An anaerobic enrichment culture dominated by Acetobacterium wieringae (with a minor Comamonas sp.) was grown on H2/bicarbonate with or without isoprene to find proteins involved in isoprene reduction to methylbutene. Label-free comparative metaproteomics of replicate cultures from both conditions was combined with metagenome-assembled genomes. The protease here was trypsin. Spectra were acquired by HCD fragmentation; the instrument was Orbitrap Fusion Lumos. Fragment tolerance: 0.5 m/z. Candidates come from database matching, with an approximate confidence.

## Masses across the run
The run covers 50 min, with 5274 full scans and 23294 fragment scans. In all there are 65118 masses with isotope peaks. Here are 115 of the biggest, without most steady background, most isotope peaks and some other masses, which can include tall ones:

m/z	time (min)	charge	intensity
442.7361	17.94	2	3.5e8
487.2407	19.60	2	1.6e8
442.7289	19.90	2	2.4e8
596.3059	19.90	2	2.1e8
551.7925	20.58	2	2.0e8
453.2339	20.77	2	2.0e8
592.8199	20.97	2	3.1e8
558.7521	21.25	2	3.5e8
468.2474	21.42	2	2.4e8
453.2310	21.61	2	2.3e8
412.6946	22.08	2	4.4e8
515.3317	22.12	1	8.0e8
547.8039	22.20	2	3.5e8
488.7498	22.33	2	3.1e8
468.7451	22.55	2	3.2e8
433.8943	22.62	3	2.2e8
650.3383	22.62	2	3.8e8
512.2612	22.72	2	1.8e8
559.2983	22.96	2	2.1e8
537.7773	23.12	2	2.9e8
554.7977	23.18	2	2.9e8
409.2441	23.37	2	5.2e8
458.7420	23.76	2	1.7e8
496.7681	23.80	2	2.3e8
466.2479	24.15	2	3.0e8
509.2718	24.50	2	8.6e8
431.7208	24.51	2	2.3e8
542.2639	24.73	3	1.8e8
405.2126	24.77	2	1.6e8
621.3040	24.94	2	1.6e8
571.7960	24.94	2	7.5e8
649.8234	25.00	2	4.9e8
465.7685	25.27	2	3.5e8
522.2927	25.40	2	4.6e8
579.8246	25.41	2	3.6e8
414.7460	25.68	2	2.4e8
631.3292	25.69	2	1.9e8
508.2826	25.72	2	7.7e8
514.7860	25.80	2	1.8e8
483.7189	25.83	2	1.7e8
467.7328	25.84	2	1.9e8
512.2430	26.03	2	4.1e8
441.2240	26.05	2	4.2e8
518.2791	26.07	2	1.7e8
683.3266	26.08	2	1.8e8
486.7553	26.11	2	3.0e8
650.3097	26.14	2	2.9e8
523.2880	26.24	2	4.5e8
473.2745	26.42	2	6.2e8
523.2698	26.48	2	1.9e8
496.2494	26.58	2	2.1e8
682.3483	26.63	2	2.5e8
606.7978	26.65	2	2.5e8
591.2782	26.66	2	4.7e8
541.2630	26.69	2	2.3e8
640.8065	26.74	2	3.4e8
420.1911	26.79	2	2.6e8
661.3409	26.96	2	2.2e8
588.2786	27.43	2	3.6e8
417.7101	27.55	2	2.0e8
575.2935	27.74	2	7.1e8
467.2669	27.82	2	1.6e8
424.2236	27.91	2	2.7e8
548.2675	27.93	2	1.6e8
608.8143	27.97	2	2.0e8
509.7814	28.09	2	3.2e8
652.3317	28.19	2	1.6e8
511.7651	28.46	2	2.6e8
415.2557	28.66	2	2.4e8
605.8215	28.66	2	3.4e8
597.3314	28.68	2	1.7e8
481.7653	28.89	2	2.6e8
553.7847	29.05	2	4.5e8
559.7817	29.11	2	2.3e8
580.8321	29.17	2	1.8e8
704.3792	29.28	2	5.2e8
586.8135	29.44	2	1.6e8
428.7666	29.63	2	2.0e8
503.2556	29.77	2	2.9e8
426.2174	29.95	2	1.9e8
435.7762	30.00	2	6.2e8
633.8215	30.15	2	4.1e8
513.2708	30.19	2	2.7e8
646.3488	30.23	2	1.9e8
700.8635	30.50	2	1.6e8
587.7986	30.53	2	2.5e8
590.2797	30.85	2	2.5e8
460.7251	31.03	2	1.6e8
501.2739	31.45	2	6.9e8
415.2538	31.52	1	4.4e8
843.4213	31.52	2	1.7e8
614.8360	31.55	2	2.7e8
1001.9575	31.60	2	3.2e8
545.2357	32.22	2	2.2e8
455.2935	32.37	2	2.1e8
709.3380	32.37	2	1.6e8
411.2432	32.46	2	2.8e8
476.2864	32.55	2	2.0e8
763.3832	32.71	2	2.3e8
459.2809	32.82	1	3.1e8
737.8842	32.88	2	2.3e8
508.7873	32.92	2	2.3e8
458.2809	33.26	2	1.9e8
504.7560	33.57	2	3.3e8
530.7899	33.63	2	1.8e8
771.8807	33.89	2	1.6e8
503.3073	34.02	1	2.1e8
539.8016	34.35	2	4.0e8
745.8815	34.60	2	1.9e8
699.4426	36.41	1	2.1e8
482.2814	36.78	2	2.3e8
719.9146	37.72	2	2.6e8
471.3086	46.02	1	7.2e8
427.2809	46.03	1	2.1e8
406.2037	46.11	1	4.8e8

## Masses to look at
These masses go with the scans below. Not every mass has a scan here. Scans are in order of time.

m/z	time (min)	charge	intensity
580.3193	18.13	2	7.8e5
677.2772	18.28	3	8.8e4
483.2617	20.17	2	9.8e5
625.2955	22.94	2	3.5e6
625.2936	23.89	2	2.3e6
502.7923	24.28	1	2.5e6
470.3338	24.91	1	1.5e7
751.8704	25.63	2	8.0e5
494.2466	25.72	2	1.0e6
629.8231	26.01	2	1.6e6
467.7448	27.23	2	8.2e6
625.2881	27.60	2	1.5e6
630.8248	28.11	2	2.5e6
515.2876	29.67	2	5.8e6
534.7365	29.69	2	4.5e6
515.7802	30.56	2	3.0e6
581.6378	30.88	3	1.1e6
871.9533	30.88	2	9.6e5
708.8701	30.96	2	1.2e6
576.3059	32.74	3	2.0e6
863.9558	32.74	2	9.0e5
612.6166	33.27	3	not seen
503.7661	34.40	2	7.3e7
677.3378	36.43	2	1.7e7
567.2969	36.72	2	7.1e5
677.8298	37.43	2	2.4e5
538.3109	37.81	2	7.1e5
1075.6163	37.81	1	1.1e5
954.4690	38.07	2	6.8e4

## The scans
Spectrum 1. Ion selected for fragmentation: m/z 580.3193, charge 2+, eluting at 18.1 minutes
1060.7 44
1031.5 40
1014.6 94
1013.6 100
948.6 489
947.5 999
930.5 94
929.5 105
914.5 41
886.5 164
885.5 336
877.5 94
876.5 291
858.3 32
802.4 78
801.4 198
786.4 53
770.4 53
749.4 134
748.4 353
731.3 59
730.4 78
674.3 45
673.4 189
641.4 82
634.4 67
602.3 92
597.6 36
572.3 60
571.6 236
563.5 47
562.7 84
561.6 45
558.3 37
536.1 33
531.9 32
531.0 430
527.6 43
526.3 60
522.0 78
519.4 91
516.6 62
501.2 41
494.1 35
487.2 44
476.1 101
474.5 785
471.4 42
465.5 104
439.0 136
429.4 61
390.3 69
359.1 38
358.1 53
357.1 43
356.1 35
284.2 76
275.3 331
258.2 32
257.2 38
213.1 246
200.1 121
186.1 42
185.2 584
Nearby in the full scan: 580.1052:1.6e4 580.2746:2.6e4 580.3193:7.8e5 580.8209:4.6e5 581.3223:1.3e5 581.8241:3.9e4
Matches:
1. VIAKNDEDKK	almost certain
Fragment annotation:
* 275.3 = y2
* 390.3 = y3
* 519.4 = y4
* 634.4 = y5
* 748.4 = y6
* 876.5 = y7
* 439.0 = y7 2+
* 947.5 = y8
* 474.5 = y8 2+
* 1060.7 = y9
* 531.0 = y9 2+
* 213.1 = b2
* 284.2 = b3
* 526.3 = b5
* 641.4 = b6
* 770.4 = b7
* 885.5 = b8
* 1013.6 = b9
* 257.2 = y2-H2O
* 501.2 = y4-H2O
* 730.4 = y6-H2O
* 929.5 = y8-H2O
* 185.2 = a2
* 571.6 = parent-H2O 2+
* 749.4 = y6 13C
* 877.5 = y7 13C
* 886.5 = b8 13C
* 948.6 = y8 13C

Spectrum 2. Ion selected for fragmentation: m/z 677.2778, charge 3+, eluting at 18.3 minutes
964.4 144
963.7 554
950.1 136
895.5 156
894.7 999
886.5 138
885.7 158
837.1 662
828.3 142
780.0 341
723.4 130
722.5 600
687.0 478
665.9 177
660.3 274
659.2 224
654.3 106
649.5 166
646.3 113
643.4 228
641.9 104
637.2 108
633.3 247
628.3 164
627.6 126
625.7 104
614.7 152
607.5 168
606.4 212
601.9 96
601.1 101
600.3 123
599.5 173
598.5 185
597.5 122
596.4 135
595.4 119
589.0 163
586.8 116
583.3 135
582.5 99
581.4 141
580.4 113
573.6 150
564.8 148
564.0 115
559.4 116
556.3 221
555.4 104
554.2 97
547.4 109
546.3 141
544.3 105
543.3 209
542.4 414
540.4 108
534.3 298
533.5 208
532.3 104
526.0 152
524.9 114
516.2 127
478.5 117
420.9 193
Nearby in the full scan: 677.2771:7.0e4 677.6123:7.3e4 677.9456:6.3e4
Matches:
1. NQDNDASSDQDEHNERR	almost certain
Fragment annotation:
* 542.4 = y8 2+
* 643.4 = y10 2+
* 687.0 = y11 2+
* 722.5 = y12 2+
* 780.0 = y13 2+
* 837.1 = y14 2+
* 894.7 = y15 2+
* 660.3 = b12 2+

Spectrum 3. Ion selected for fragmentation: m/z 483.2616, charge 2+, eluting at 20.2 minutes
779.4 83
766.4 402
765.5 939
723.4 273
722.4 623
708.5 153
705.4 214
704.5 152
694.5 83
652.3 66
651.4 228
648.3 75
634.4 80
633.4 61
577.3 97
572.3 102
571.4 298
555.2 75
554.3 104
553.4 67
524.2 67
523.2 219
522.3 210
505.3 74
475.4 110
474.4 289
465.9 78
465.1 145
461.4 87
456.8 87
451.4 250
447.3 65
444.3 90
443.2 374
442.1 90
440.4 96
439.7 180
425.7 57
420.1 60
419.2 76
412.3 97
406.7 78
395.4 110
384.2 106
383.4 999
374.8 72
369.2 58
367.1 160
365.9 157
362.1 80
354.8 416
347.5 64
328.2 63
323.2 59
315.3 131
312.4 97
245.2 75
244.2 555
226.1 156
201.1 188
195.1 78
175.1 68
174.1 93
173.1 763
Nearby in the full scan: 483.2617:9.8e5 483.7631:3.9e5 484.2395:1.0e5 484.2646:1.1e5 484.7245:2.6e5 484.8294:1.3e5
Matches:
1. SLGHQGAAPK	almost certain
Fragment annotation:
* 244.2 = y2
* 315.3 = y3
* 443.2 = y5
* 571.4 = y6
* 708.5 = y7
* 354.8 = y7 2+
* 765.5 = y8
* 383.4 = y8 2+
* 201.1 = b2
* 395.4 = b4
* 523.2 = b5
* 651.4 = b7
* 722.4 = b8
* 226.1 = y2-H2O
* 369.2 = y4-NH3
* 553.4 = y6-H2O
* 554.3 = y6-NH3
* 505.3 = b5-H2O
* 633.4 = b7-H2O
* 634.4 = b7-NH3
* 704.5 = b8-H2O
* 705.4 = b8-NH3
* 173.1 = a2
* 367.1 = a4
* 474.4 = parent-H2O 2+
* 444.3 = y5 13C
* 524.2 = b5 13C
* 572.3 = y6 13C
* 652.3 = b7 13C
* 723.4 = b8 13C
* 766.4 = y8 13C

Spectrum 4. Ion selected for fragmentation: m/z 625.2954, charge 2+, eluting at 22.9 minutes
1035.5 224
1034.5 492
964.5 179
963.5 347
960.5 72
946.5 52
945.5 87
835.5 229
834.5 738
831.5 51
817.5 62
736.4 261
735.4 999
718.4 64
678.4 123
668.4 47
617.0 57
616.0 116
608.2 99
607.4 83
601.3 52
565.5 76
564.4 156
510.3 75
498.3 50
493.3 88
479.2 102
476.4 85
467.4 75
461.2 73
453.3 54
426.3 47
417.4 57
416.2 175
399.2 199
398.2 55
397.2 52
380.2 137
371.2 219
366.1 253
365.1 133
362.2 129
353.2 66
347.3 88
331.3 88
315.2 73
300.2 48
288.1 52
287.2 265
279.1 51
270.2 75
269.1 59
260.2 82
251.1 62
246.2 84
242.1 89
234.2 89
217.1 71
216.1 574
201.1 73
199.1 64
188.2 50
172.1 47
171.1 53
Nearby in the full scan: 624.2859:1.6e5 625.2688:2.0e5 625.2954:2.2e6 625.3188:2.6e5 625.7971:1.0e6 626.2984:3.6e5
Matches:
1. TNAEVGNAQMSK	almost certain
Fragment annotation:
* 234.2 = y2
* 365.1 = y3
* 493.3 = y4
* 564.4 = y5
* 678.4 = y6
* 735.4 = y7
* 834.5 = y8
* 963.5 = y9
* 1034.5 = y10
* 216.1 = b2
* 287.2 = b3
* 416.2 = b4
* 718.4 = y7-NH3
* 817.5 = y8-NH3
* 945.5 = y9-H2O
* 199.1 = b2-NH3
* 269.1 = b3-H2O
* 270.2 = b3-NH3
* 398.2 = b4-H2O
* 399.2 = b4-NH3
* 498.3 = b5-NH3
* 668.4 = b7-H2O
* 188.2 = a2
* 417.4 = b4 13C
* 565.5 = y5 13C
* 736.4 = y7 13C
* 835.5 = y8 13C
* 964.5 = y9 13C
* 1035.5 = y10 13C

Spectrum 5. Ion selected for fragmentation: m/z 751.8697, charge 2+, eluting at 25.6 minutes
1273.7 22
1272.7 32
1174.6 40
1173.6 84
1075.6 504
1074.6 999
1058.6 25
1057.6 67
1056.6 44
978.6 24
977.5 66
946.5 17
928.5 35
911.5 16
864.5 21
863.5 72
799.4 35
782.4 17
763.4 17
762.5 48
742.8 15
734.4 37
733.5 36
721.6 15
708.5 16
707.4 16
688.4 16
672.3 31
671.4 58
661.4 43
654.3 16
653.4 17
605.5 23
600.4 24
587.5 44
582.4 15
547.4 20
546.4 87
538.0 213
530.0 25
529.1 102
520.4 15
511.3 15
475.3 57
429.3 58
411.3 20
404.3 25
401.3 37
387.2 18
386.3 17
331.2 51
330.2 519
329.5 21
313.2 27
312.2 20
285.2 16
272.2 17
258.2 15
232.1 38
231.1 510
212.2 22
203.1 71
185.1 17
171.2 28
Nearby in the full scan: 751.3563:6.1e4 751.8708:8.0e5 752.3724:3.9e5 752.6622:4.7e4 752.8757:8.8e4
Matches:
1. TEVVPNTTDAAQEK	almost certain
Fragment annotation:
* 404.3 = y3
* 475.3 = y4
* 546.4 = y5
* 661.4 = y6
* 762.5 = y7
* 863.5 = y8
* 977.5 = y9
* 1074.6 = y10
* 538.0 = y10 2+
* 1173.6 = y11
* 587.5 = y11 2+
* 1272.7 = y12
* 231.1 = b2
* 330.2 = b3
* 429.3 = b4
* 1056.6 = y10-H2O
* 1057.6 = y10-NH3
* 529.1 = y10-H2O 2+
* 312.2 = b3-H2O
* 313.2 = b3-NH3
* 411.3 = b4-H2O
* 203.1 = a2
* 401.3 = a4
* 547.4 = y5 13C
* 763.4 = y7 13C
* 864.5 = y8 13C
* 978.6 = y9 13C
* 1058.6 = y10-NH3 13C
* 1075.6 = y10 13C
* 1174.6 = y11 13C
* 1273.7 = y12 13C

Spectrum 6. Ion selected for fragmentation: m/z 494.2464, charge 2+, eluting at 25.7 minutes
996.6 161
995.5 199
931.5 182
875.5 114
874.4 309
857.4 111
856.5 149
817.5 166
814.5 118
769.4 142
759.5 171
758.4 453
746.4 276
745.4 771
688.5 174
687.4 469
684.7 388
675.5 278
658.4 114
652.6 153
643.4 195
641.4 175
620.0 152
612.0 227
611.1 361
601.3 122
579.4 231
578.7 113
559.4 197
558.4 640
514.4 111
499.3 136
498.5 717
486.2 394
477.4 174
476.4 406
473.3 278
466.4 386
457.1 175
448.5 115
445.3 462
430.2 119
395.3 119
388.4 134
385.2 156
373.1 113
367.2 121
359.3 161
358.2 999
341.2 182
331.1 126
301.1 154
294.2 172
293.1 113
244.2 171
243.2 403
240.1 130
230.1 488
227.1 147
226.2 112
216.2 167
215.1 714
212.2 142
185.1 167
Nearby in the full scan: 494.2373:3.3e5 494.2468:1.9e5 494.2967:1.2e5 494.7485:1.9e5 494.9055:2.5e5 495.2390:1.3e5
Matches:
1. NN(deam)AEIGNVR	about even
2. N(deam)NAEIGNVR	about even
The fragments leave the site open.
Fragment annotation for the first candidate:
* 388.4 = y3
* 445.3 = y4
* 558.4 = y5
* 687.4 = y6
* 758.4 = y7
* 230.1 = b2
* 301.1 = b3
* 430.2 = b4
* 856.5 = y8-NH3
* 212.2 = b2-H2O
* 559.4 = y5 13C
* 688.5 = y6 13C
* 759.5 = y7 13C

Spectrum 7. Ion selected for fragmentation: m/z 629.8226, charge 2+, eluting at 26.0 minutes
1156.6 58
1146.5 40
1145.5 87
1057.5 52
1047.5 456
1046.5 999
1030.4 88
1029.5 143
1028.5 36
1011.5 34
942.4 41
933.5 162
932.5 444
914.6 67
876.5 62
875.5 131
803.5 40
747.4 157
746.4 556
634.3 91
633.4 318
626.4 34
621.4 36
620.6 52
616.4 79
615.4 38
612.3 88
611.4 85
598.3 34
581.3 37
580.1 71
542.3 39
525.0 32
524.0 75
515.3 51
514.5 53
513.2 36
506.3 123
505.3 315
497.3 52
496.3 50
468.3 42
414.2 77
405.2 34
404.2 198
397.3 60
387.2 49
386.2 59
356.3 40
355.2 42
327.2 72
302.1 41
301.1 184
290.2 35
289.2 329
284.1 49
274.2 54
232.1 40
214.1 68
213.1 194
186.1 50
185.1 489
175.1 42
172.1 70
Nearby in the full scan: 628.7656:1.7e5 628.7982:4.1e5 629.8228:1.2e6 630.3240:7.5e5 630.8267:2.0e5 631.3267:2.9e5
Matches:
1. LVNGELQTN(deam)GGR	almost certain
Fragment annotation:
* 175.1 = y1
* 232.1 = y2
* 289.2 = y3
* 404.2 = y4
* 505.3 = y5
* 633.4 = y6
* 746.4 = y7
* 875.5 = y8
* 932.5 = y9
* 1046.5 = y10
* 1145.5 = y11
* 213.1 = b2
* 327.2 = b3
* 513.2 = b5
* 626.4 = b6
* 386.2 = y4-H2O
* 615.4 = y6-H2O
* 616.4 = y6-NH3
* 914.6 = y9-H2O
* 1028.5 = y10-H2O
* 1029.5 = y10-NH3
* 496.3 = b5-NH3
* 185.1 = a2
* 405.2 = y4 13C
* 506.3 = y5 13C
* 634.3 = y6 13C
* 747.4 = y7 13C
* 876.5 = y8 13C
* 933.5 = y9 13C
* 1030.4 = y10-NH3 13C
* 1047.5 = y10 13C
* 1146.5 = y11 13C

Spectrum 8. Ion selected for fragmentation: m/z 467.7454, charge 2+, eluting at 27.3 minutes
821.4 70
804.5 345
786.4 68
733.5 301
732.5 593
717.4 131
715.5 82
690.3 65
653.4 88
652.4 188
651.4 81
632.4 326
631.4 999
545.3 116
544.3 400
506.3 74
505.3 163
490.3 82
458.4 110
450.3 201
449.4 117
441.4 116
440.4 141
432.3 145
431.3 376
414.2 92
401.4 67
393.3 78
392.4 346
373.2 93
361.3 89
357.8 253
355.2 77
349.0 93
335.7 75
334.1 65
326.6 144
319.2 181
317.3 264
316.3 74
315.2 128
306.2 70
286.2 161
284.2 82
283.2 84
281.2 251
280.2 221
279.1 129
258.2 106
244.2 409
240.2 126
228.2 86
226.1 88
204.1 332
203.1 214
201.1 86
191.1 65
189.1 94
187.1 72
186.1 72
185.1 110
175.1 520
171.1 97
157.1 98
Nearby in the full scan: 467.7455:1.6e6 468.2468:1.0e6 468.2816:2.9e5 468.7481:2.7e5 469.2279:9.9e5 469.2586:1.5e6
Matches:
1. DSTSLNLGK	almost certain
Fragment annotation:
* 204.1 = y2
* 317.3 = y3
* 431.3 = y4
* 544.3 = y5
* 631.4 = y6
* 732.5 = y7
* 203.1 = b2
* 187.1 = y2-NH3
* 715.5 = y7-NH3
* 401.4 = y8-H2O 2+
* 185.1 = b2-H2O
* 286.2 = b3-H2O
* 373.2 = b4-H2O
* 175.1 = a2
* 432.3 = y4 13C
* 545.3 = y5 13C
* 632.4 = y6 13C
* 733.5 = y7 13C

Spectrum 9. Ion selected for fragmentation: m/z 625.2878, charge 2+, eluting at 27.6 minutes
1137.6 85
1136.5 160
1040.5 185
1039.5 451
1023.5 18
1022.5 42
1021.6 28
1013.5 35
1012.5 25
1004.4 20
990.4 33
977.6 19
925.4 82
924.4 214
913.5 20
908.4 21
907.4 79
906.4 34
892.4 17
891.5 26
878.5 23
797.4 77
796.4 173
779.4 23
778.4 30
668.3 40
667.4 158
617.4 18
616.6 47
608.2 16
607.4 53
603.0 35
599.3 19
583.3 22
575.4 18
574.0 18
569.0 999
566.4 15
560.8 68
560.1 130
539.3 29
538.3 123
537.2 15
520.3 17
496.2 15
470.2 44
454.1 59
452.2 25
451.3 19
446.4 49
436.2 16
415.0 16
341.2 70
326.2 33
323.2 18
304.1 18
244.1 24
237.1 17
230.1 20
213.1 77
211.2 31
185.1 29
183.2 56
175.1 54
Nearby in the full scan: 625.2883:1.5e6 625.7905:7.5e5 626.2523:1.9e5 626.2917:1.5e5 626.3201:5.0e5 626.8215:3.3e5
Matches:
1. LPDQEESFER	almost certain
Fragment annotation:
* 175.1 = y1
* 304.1 = y2
* 451.3 = y3
* 538.3 = y4
* 667.4 = y5
* 796.4 = y6
* 924.4 = y7
* 1039.5 = y8
* 1136.5 = y9
* 569.0 = y9 2+
* 211.2 = b2
* 326.2 = b3
* 583.3 = b5
* 778.4 = y6-H2O
* 906.4 = y7-H2O
* 907.4 = y7-NH3
* 1021.6 = y8-H2O
* 1022.5 = y8-NH3
* 183.2 = a2
* 539.3 = y4 13C
* 668.3 = y5 13C
* 797.4 = y6 13C
* 908.4 = y7-NH3 13C
* 925.4 = y7 13C
* 1023.5 = y8-NH3 13C
* 1040.5 = y8 13C
* 1137.6 = y9 13C

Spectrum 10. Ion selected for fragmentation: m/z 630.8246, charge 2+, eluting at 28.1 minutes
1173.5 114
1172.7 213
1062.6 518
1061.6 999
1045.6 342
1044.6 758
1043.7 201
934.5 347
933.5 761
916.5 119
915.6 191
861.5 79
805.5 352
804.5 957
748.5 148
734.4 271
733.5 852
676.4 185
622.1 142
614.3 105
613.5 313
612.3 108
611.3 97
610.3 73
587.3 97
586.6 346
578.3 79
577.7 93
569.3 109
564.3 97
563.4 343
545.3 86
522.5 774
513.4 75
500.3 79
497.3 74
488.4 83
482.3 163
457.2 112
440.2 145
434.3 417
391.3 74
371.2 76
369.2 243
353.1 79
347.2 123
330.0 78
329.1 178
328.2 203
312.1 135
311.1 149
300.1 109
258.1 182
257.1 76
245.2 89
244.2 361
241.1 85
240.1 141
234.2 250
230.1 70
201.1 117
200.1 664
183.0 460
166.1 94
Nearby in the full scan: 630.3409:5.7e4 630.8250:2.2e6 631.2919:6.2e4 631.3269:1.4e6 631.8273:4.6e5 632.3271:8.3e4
Matches:
1. AQQEAGLESLSK	almost certain
Fragment annotation:
* 234.2 = y2
* 347.2 = y3
* 434.3 = y4
* 563.4 = y5
* 676.4 = y6
* 733.5 = y7
* 804.5 = y8
* 933.5 = y9
* 1061.6 = y10
* 200.1 = b2
* 328.2 = b3
* 457.2 = b4
* 545.3 = y5-H2O
* 915.6 = y9-H2O
* 1043.7 = y10-H2O
* 1044.6 = y10-NH3
* 1172.7 = y11-NH3
* 183.0 = b2-NH3
* 311.1 = b3-NH3
* 440.2 = b4-NH3
* 300.1 = a3
* 500.3 = a5
* 622.1 = parent-H2O 2+
* 564.3 = y5 13C
* 734.4 = y7 13C
* 805.5 = y8 13C
* 934.5 = y9 13C
* 1045.6 = y10-NH3 13C
* 1062.6 = y10 13C
* 1173.5 = y11-NH3 13C

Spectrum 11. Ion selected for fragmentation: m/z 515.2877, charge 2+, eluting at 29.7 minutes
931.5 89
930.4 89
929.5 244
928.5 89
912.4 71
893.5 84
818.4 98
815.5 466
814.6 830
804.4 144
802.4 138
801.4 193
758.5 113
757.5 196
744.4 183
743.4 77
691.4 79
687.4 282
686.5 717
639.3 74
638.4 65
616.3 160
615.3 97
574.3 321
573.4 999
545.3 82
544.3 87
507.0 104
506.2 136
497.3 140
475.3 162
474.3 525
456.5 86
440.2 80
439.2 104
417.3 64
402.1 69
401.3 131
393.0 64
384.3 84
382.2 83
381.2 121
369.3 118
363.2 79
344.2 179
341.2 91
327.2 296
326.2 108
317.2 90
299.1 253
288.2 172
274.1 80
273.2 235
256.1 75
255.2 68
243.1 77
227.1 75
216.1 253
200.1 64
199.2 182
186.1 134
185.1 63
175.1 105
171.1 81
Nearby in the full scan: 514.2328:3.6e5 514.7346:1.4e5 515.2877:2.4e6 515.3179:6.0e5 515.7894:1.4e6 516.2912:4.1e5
Matches:
1. TNGAIVGELR	almost certain
Fragment annotation:
* 175.1 = y1
* 288.2 = y2
* 417.3 = y3
* 474.3 = y4
* 573.4 = y5
* 686.5 = y6
* 757.5 = y7
* 814.6 = y8
* 928.5 = y9
* 216.1 = b2
* 273.2 = b3
* 344.2 = b4
* 199.2 = b2-NH3
* 255.2 = b3-H2O
* 256.1 = b3-NH3
* 326.2 = b4-H2O
* 327.2 = b4-NH3
* 439.2 = b5-H2O
* 506.2 = parent-H2O 2+
* 475.3 = y4 13C
* 574.3 = y5 13C
* 687.4 = y6 13C
* 758.5 = y7 13C
* 815.5 = y8 13C

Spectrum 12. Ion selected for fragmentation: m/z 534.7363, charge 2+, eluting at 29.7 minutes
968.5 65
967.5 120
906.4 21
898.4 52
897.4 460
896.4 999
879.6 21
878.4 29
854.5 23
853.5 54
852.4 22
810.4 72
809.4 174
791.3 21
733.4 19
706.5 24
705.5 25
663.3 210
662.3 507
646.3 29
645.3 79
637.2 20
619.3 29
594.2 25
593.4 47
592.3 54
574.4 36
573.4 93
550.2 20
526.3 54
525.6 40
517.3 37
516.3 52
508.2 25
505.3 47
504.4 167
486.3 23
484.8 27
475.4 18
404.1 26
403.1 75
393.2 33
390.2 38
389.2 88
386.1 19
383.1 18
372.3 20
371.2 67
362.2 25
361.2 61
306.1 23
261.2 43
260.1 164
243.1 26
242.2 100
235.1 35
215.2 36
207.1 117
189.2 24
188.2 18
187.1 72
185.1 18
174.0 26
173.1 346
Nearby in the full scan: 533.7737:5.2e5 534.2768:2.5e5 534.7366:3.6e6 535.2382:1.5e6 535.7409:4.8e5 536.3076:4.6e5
Matches: unassigned

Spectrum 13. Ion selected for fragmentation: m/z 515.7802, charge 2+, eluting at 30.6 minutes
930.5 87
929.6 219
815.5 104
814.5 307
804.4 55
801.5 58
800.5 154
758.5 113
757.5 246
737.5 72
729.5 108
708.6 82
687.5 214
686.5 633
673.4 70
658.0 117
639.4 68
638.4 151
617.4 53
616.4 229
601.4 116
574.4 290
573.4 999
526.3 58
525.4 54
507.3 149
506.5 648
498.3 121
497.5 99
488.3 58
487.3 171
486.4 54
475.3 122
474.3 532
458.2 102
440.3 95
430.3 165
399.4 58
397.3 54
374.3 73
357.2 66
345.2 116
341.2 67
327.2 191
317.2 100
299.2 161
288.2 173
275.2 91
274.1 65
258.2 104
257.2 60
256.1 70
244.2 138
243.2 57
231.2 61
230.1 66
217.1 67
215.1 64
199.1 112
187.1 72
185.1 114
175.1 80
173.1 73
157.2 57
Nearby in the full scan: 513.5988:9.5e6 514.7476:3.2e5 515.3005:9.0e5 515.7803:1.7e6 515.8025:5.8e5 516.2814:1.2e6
Against scan 11, this peptide measures about 0.99 Da heavier. Shared peaks include that scan's y1, y2, y4, y5, y6, y7 and y8.
Matches:
1. TN(deam)GAIVGELR	almost certain
Fragment annotation:
* 175.1 = y1
* 288.2 = y2
* 474.3 = y4
* 573.4 = y5
* 686.5 = y6
* 757.5 = y7
* 814.5 = y8
* 929.6 = y9
* 217.1 = b2
* 274.1 = b3
* 345.2 = b4
* 458.2 = b5
* 157.2 = y1-H2O
* 199.1 = b2-H2O
* 256.1 = b3-H2O
* 327.2 = b4-H2O
* 440.3 = b5-H2O
* 317.2 = a4
* 506.5 = parent-H2O 2+
* 475.3 = y4 13C
* 574.4 = y5 13C
* 687.5 = y6 13C
* 758.5 = y7 13C
* 815.5 = y8 13C
* 930.5 = y9 13C

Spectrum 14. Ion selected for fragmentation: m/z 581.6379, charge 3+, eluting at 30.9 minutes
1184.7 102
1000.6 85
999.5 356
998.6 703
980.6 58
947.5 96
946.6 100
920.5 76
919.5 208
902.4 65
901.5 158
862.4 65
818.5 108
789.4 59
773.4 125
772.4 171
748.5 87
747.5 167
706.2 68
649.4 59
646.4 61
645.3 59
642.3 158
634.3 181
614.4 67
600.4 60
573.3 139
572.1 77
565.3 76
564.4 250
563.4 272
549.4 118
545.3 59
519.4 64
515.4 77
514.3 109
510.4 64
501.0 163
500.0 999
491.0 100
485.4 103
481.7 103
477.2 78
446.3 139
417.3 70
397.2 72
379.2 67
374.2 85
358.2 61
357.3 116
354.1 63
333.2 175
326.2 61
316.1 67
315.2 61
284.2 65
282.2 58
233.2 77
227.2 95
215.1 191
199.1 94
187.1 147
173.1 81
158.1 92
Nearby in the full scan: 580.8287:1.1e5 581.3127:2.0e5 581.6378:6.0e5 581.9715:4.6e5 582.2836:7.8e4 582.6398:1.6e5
Matches:
1. NAM(ox)ILSVPEGDDKPLK	almost certain
Fragment annotation:
* 357.3 = y3
* 485.4 = y4
* 600.4 = y5
* 772.4 = y7
* 901.5 = y8
* 998.6 = y9
* 500.0 = y9 2+
* 549.4 = y10 2+
* 1184.7 = y11
* 649.4 = y12 2+
* 706.2 = y13 2+
* 333.2 = b3
* 446.3 = b4
* 646.4 = b6
* 980.6 = y9-H2O
* 491.0 = y9-H2O 2+
* 315.2 = b3-H2O
* 316.1 = b3-NH3
* 563.4 = b11-H2O 2+
* 158.1 = a2
* 902.4 = y8 13C
* 999.5 = y9 13C

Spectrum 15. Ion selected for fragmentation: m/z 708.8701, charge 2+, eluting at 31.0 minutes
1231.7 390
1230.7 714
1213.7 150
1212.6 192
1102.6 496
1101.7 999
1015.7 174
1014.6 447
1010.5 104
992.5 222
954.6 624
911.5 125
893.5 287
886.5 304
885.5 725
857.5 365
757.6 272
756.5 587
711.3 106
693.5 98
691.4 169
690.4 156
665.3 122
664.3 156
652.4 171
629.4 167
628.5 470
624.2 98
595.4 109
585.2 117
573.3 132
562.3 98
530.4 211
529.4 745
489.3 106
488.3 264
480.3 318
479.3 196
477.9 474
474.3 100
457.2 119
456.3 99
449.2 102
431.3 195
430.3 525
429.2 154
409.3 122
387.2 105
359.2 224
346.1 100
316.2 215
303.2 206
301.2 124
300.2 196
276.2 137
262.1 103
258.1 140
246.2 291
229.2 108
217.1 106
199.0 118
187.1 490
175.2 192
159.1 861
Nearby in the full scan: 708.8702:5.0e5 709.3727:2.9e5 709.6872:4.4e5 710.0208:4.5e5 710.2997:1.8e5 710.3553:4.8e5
Matches:
1. SVESEEQVVAIAR	almost certain
Fragment annotation:
* 175.2 = y1
* 246.2 = y2
* 359.2 = y3
* 430.3 = y4
* 529.4 = y5
* 628.5 = y6
* 756.5 = y7
* 885.5 = y8
* 1014.6 = y9
* 1101.7 = y10
* 1230.7 = y11
* 187.1 = b2
* 316.2 = b3
* 229.2 = y2-NH3
* 159.1 = a2
* 431.3 = y4 13C
* 530.4 = y5 13C
* 629.4 = y6 13C
* 757.6 = y7 13C
* 886.5 = y8 13C
* 1015.7 = y9 13C
* 1102.6 = y10 13C
* 1231.7 = y11 13C

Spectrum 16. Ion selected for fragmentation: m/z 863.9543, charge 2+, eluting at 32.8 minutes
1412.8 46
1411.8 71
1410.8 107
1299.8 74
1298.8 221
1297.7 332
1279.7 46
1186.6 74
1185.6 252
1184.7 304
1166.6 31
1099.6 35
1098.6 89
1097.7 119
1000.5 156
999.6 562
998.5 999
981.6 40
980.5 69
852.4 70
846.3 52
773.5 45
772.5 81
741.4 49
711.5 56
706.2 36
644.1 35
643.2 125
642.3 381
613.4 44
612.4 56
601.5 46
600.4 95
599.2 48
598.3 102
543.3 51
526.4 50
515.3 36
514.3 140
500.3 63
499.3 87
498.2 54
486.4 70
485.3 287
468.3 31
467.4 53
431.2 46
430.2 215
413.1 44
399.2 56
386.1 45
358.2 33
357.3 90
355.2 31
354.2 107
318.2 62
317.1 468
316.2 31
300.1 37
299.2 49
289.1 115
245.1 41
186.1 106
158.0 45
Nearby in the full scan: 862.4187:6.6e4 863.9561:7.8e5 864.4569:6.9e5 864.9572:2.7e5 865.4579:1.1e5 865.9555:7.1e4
Relative to scan 14, this peptide measures about 16.00 Da lighter. Shared peaks include that scan's y3, y4, y5, y7, y9 and y11. Shifted by that mass: that scan's b3 to 317.1, b4 to 430.2.
Matches:
1. NAMILSVPEGDDKPLK	almost certain
Fragment annotation:
* 357.3 = y3
* 485.3 = y4
* 600.4 = y5
* 772.5 = y7
* 998.5 = y9
* 1097.7 = y10
* 1184.7 = y11
* 1297.7 = y12
* 1410.8 = y13
* 186.1 = b2
* 317.1 = b3
* 430.2 = b4
* 543.3 = b5
* 467.4 = y4-H2O
* 980.5 = y9-H2O
* 1166.6 = y11-H2O
* 1279.7 = y12-H2O
* 299.2 = b3-H2O
* 413.1 = b4-NH3
* 526.4 = b5-NH3
* 612.4 = b6-H2O
* 711.5 = b7-H2O
* 289.1 = a3
* 431.2 = b4 13C
* 486.4 = y4 13C
* 601.5 = y5 13C
* 773.5 = y7 13C
* 999.6 = y9 13C
* 1098.6 = y10 13C
* 1185.6 = y11 13C
* 1298.8 = y12 13C
* 1411.8 = y13 13C

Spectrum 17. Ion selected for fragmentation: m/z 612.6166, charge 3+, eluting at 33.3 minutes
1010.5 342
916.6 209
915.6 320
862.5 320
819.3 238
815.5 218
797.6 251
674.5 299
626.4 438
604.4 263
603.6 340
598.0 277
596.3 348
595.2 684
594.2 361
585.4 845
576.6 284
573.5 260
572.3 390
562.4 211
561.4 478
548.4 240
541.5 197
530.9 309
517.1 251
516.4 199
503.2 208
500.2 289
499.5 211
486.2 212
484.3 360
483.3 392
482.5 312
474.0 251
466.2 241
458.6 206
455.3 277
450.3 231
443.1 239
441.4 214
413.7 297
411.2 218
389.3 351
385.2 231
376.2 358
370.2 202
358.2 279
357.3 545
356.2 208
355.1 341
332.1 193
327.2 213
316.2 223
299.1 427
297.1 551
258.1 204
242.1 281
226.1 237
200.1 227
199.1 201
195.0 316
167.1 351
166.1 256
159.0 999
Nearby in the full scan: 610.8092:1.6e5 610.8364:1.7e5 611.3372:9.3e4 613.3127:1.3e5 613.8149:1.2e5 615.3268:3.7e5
Matches: unidentified

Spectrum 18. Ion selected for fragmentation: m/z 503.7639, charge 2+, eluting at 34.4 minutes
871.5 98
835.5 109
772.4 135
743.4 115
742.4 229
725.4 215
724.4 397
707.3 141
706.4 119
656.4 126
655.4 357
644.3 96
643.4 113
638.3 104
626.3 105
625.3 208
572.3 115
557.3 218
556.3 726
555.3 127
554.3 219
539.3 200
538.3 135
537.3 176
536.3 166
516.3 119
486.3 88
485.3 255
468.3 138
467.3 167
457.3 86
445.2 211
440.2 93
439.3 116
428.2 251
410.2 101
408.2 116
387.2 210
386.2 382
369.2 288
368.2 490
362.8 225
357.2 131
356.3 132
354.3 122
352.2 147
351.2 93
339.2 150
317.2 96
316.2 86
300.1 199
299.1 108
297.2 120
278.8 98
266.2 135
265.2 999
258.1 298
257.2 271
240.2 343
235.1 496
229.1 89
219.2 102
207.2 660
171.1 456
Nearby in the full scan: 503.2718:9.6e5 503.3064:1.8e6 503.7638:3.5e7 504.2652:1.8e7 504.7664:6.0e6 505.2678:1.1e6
Matches:
1. AVEQQVSFV	almost certain
Fragment annotation:
* 265.2 = y2
* 352.2 = y3
* 707.3 = y6
* 171.1 = b2
* 300.1 = b3
* 428.2 = b4
* 556.3 = b5
* 655.4 = b6
* 742.4 = b7
* 410.2 = b4-H2O
* 539.3 = b5-NH3
* 638.3 = b6-NH3
* 724.4 = b7-H2O
* 871.5 = b8-H2O
* 557.3 = b5 13C
* 656.4 = b6 13C
* 743.4 = b7 13C

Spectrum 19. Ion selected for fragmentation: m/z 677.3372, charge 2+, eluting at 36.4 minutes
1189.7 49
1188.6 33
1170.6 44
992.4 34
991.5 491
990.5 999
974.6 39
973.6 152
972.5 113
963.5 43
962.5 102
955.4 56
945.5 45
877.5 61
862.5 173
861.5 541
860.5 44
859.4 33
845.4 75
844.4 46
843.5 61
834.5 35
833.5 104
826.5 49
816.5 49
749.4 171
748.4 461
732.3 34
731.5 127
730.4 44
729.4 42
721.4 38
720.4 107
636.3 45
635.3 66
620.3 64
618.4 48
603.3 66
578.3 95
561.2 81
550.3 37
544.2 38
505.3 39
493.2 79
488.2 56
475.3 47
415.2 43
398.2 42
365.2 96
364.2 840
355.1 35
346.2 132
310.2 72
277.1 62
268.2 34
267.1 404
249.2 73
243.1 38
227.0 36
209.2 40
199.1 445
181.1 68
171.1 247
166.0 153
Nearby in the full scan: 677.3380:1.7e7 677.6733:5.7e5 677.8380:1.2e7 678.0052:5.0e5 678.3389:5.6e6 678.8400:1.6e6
Matches:
1. KDGNYGLIEPTF	almost certain
Fragment annotation:
* 166.0 = y1
* 267.1 = y2
* 364.2 = y3
* 493.2 = y4
* 415.2 = b4
* 578.3 = b5
* 635.3 = b6
* 748.4 = b7
* 861.5 = b8
* 990.5 = b9
* 1188.6 = b11
* 249.2 = y2-H2O
* 346.2 = y3-H2O
* 475.3 = y4-H2O
* 227.0 = b2-NH3
* 398.2 = b4-NH3
* 561.2 = b5-NH3
* 618.4 = b6-NH3
* 730.4 = b7-H2O
* 843.5 = b8-H2O
* 972.5 = b9-H2O
* 973.6 = b9-NH3
* 1170.6 = b11-H2O
* 550.3 = a5
* 720.4 = a7
* 833.5 = a8
* 962.5 = a9
* 365.2 = y3 13C
* 749.4 = b7 13C
* 862.5 = b8 13C
* 974.6 = b9-NH3 13C
* 991.5 = b9 13C

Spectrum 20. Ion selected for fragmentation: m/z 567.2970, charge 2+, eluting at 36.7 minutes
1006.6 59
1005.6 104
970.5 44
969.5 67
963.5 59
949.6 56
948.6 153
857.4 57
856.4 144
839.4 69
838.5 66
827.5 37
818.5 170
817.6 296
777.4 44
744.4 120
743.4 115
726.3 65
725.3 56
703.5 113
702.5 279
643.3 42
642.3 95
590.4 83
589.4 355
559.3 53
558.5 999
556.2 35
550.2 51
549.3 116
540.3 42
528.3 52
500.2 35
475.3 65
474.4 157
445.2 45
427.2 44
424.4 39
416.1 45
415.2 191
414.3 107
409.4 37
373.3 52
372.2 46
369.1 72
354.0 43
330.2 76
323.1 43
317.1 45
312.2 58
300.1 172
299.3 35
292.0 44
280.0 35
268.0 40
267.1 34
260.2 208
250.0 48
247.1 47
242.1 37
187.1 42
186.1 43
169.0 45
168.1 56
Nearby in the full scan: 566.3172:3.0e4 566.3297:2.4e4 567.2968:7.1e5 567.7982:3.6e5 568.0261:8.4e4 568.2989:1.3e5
Matches:
1. QGMDLDTILK	almost certain
Fragment annotation:
* 260.2 = y2
* 373.3 = y3
* 474.4 = y4
* 589.4 = y5
* 702.5 = y6
* 817.6 = y7
* 409.4 = y7 2+
* 948.6 = y8
* 1005.6 = y9
* 186.1 = b2
* 317.1 = b3
* 168.1 = b2-H2O
* 299.3 = b3-H2O
* 300.1 = b3-NH3
* 414.3 = b4-H2O
* 415.2 = b4-NH3
* 528.3 = b5-NH3
* 642.3 = b6-H2O
* 743.4 = b7-H2O
* 744.4 = b7-NH3
* 856.4 = b8-H2O
* 969.5 = b9-H2O
* 558.5 = parent-H2O 2+
* 416.1 = b4-NH3 13C
* 475.3 = y4 13C
* 590.4 = y5 13C
* 703.5 = y6 13C
* 818.5 = y7 13C
* 949.6 = y8 13C
* 1006.6 = y9 13C

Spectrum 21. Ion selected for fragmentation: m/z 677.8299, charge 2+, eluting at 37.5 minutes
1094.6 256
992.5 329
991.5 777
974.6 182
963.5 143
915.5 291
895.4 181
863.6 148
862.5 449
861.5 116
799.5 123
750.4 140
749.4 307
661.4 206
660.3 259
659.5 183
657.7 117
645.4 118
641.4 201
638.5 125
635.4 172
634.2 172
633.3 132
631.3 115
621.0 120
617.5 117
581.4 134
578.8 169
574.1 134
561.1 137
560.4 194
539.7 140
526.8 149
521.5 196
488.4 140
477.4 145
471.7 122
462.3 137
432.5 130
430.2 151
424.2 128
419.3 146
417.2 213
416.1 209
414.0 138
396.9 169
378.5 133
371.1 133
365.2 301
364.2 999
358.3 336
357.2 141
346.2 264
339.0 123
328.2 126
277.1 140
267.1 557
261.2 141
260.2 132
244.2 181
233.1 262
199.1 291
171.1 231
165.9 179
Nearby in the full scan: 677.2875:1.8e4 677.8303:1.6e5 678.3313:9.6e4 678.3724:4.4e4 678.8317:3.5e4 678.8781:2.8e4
Matches:
1. KDGN(deam)YGLIEPTF	highly likely
Fragment annotation:
* 267.1 = y2
* 364.2 = y3
* 244.2 = b2
* 416.1 = b4
* 749.4 = b7
* 862.5 = b8
* 991.5 = b9
* 346.2 = y3-H2O
* 974.6 = b9-NH3
* 963.5 = a9
* 365.2 = y3 13C
* 750.4 = b7 13C
* 863.6 = b8 13C
* 992.5 = b9 13C

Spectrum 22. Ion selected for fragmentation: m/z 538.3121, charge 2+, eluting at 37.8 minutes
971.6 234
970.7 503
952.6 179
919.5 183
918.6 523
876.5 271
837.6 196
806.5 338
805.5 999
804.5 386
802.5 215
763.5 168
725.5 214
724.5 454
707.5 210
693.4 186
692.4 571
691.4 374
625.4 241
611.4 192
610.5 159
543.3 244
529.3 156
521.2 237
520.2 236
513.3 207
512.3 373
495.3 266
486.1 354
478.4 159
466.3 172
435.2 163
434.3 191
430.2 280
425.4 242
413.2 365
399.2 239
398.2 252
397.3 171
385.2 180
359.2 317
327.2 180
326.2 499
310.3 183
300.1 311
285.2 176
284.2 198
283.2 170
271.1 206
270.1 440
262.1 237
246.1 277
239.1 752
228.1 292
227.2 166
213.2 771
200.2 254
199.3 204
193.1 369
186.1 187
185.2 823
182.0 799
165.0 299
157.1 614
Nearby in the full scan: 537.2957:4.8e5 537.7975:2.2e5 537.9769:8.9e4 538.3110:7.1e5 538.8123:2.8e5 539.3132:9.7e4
Matches:
1. VILVGQNLGY	highly likely
Fragment annotation:
* 182.0 = y1
* 239.1 = y2
* 466.3 = y4
* 213.2 = b2
* 326.2 = b3
* 425.4 = b4
* 610.5 = b6
* 724.5 = b7
* 837.6 = b8
* 707.5 = b7-NH3
* 876.5 = b9-H2O
* 185.2 = a2
* 397.3 = a4
* 529.3 = parent-H2O 2+
* 725.5 = b7 13C

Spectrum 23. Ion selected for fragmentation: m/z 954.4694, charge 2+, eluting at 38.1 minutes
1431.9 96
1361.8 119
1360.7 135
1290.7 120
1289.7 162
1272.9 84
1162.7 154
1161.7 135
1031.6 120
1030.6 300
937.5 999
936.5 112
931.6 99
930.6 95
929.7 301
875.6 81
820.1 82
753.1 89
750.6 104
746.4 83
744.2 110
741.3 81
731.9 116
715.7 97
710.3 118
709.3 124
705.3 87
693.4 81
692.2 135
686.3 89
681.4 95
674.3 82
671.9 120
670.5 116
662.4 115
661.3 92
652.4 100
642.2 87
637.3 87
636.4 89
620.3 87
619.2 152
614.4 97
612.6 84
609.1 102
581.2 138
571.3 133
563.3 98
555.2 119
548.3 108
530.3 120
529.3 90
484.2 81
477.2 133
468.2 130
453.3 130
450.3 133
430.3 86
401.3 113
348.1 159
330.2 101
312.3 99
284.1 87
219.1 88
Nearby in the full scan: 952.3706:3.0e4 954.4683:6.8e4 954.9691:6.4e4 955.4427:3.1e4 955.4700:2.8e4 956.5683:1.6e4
Matches:
1. AM(ox)EEAAQMTPATMVAVLK	almost certain
Fragment annotation:
* 430.3 = y4
* 529.3 = y5
* 929.7 = y9
* 1030.6 = y10
* 1161.7 = y11
* 1289.7 = y12
* 1360.7 = y13
* 1431.9 = y14
* 219.1 = b2
* 348.1 = b3
* 477.2 = b4
* 548.3 = b5
* 619.2 = b6
* 330.2 = b3-H2O
* 530.3 = b5-H2O
* 930.6 = y9 13C
* 1031.6 = y10 13C
* 1290.7 = y12 13C
* 1361.8 = y13 13C

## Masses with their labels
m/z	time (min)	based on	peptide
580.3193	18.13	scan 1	VIAKNDEDKK
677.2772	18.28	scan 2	NQDNDASSDQDEHNERR
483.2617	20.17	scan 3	SLGHQGAAPK
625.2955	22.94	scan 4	TNAEVGNAQMSK
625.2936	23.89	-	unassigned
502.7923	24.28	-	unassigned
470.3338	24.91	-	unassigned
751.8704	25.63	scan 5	TEVVPNTTDAAQEK
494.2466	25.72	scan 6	NN(deam)AEIGNVR (site uncertain)
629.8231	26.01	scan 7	LVNGELQTN(deam)GGR
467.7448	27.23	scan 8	DSTSLNLGK
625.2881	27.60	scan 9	LPDQEESFER
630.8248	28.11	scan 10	AQQEAGLESLSK
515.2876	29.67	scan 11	TNGAIVGELR
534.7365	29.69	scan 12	unassigned
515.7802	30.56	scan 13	TN(deam)GAIVGELR
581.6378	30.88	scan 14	NAM(ox)ILSVPEGDDKPLK
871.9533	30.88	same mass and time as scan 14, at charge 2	NAM(ox)ILSVPEGDDKPLK
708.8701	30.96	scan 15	SVESEEQVVAIAR
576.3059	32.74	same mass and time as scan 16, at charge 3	NAMILSVPEGDDKPLK
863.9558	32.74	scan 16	NAMILSVPEGDDKPLK
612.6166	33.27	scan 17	unassigned
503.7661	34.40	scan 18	AVEQQVSFV
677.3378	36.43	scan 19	KDGNYGLIEPTF
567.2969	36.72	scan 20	QGMDLDTILK
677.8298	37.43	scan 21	KDGN(deam)YGLIEPTF
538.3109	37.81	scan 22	VILVGQNLGY
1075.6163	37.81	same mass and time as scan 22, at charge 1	VILVGQNLGY
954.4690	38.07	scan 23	AM(ox)EEAAQMTPATMVAVLK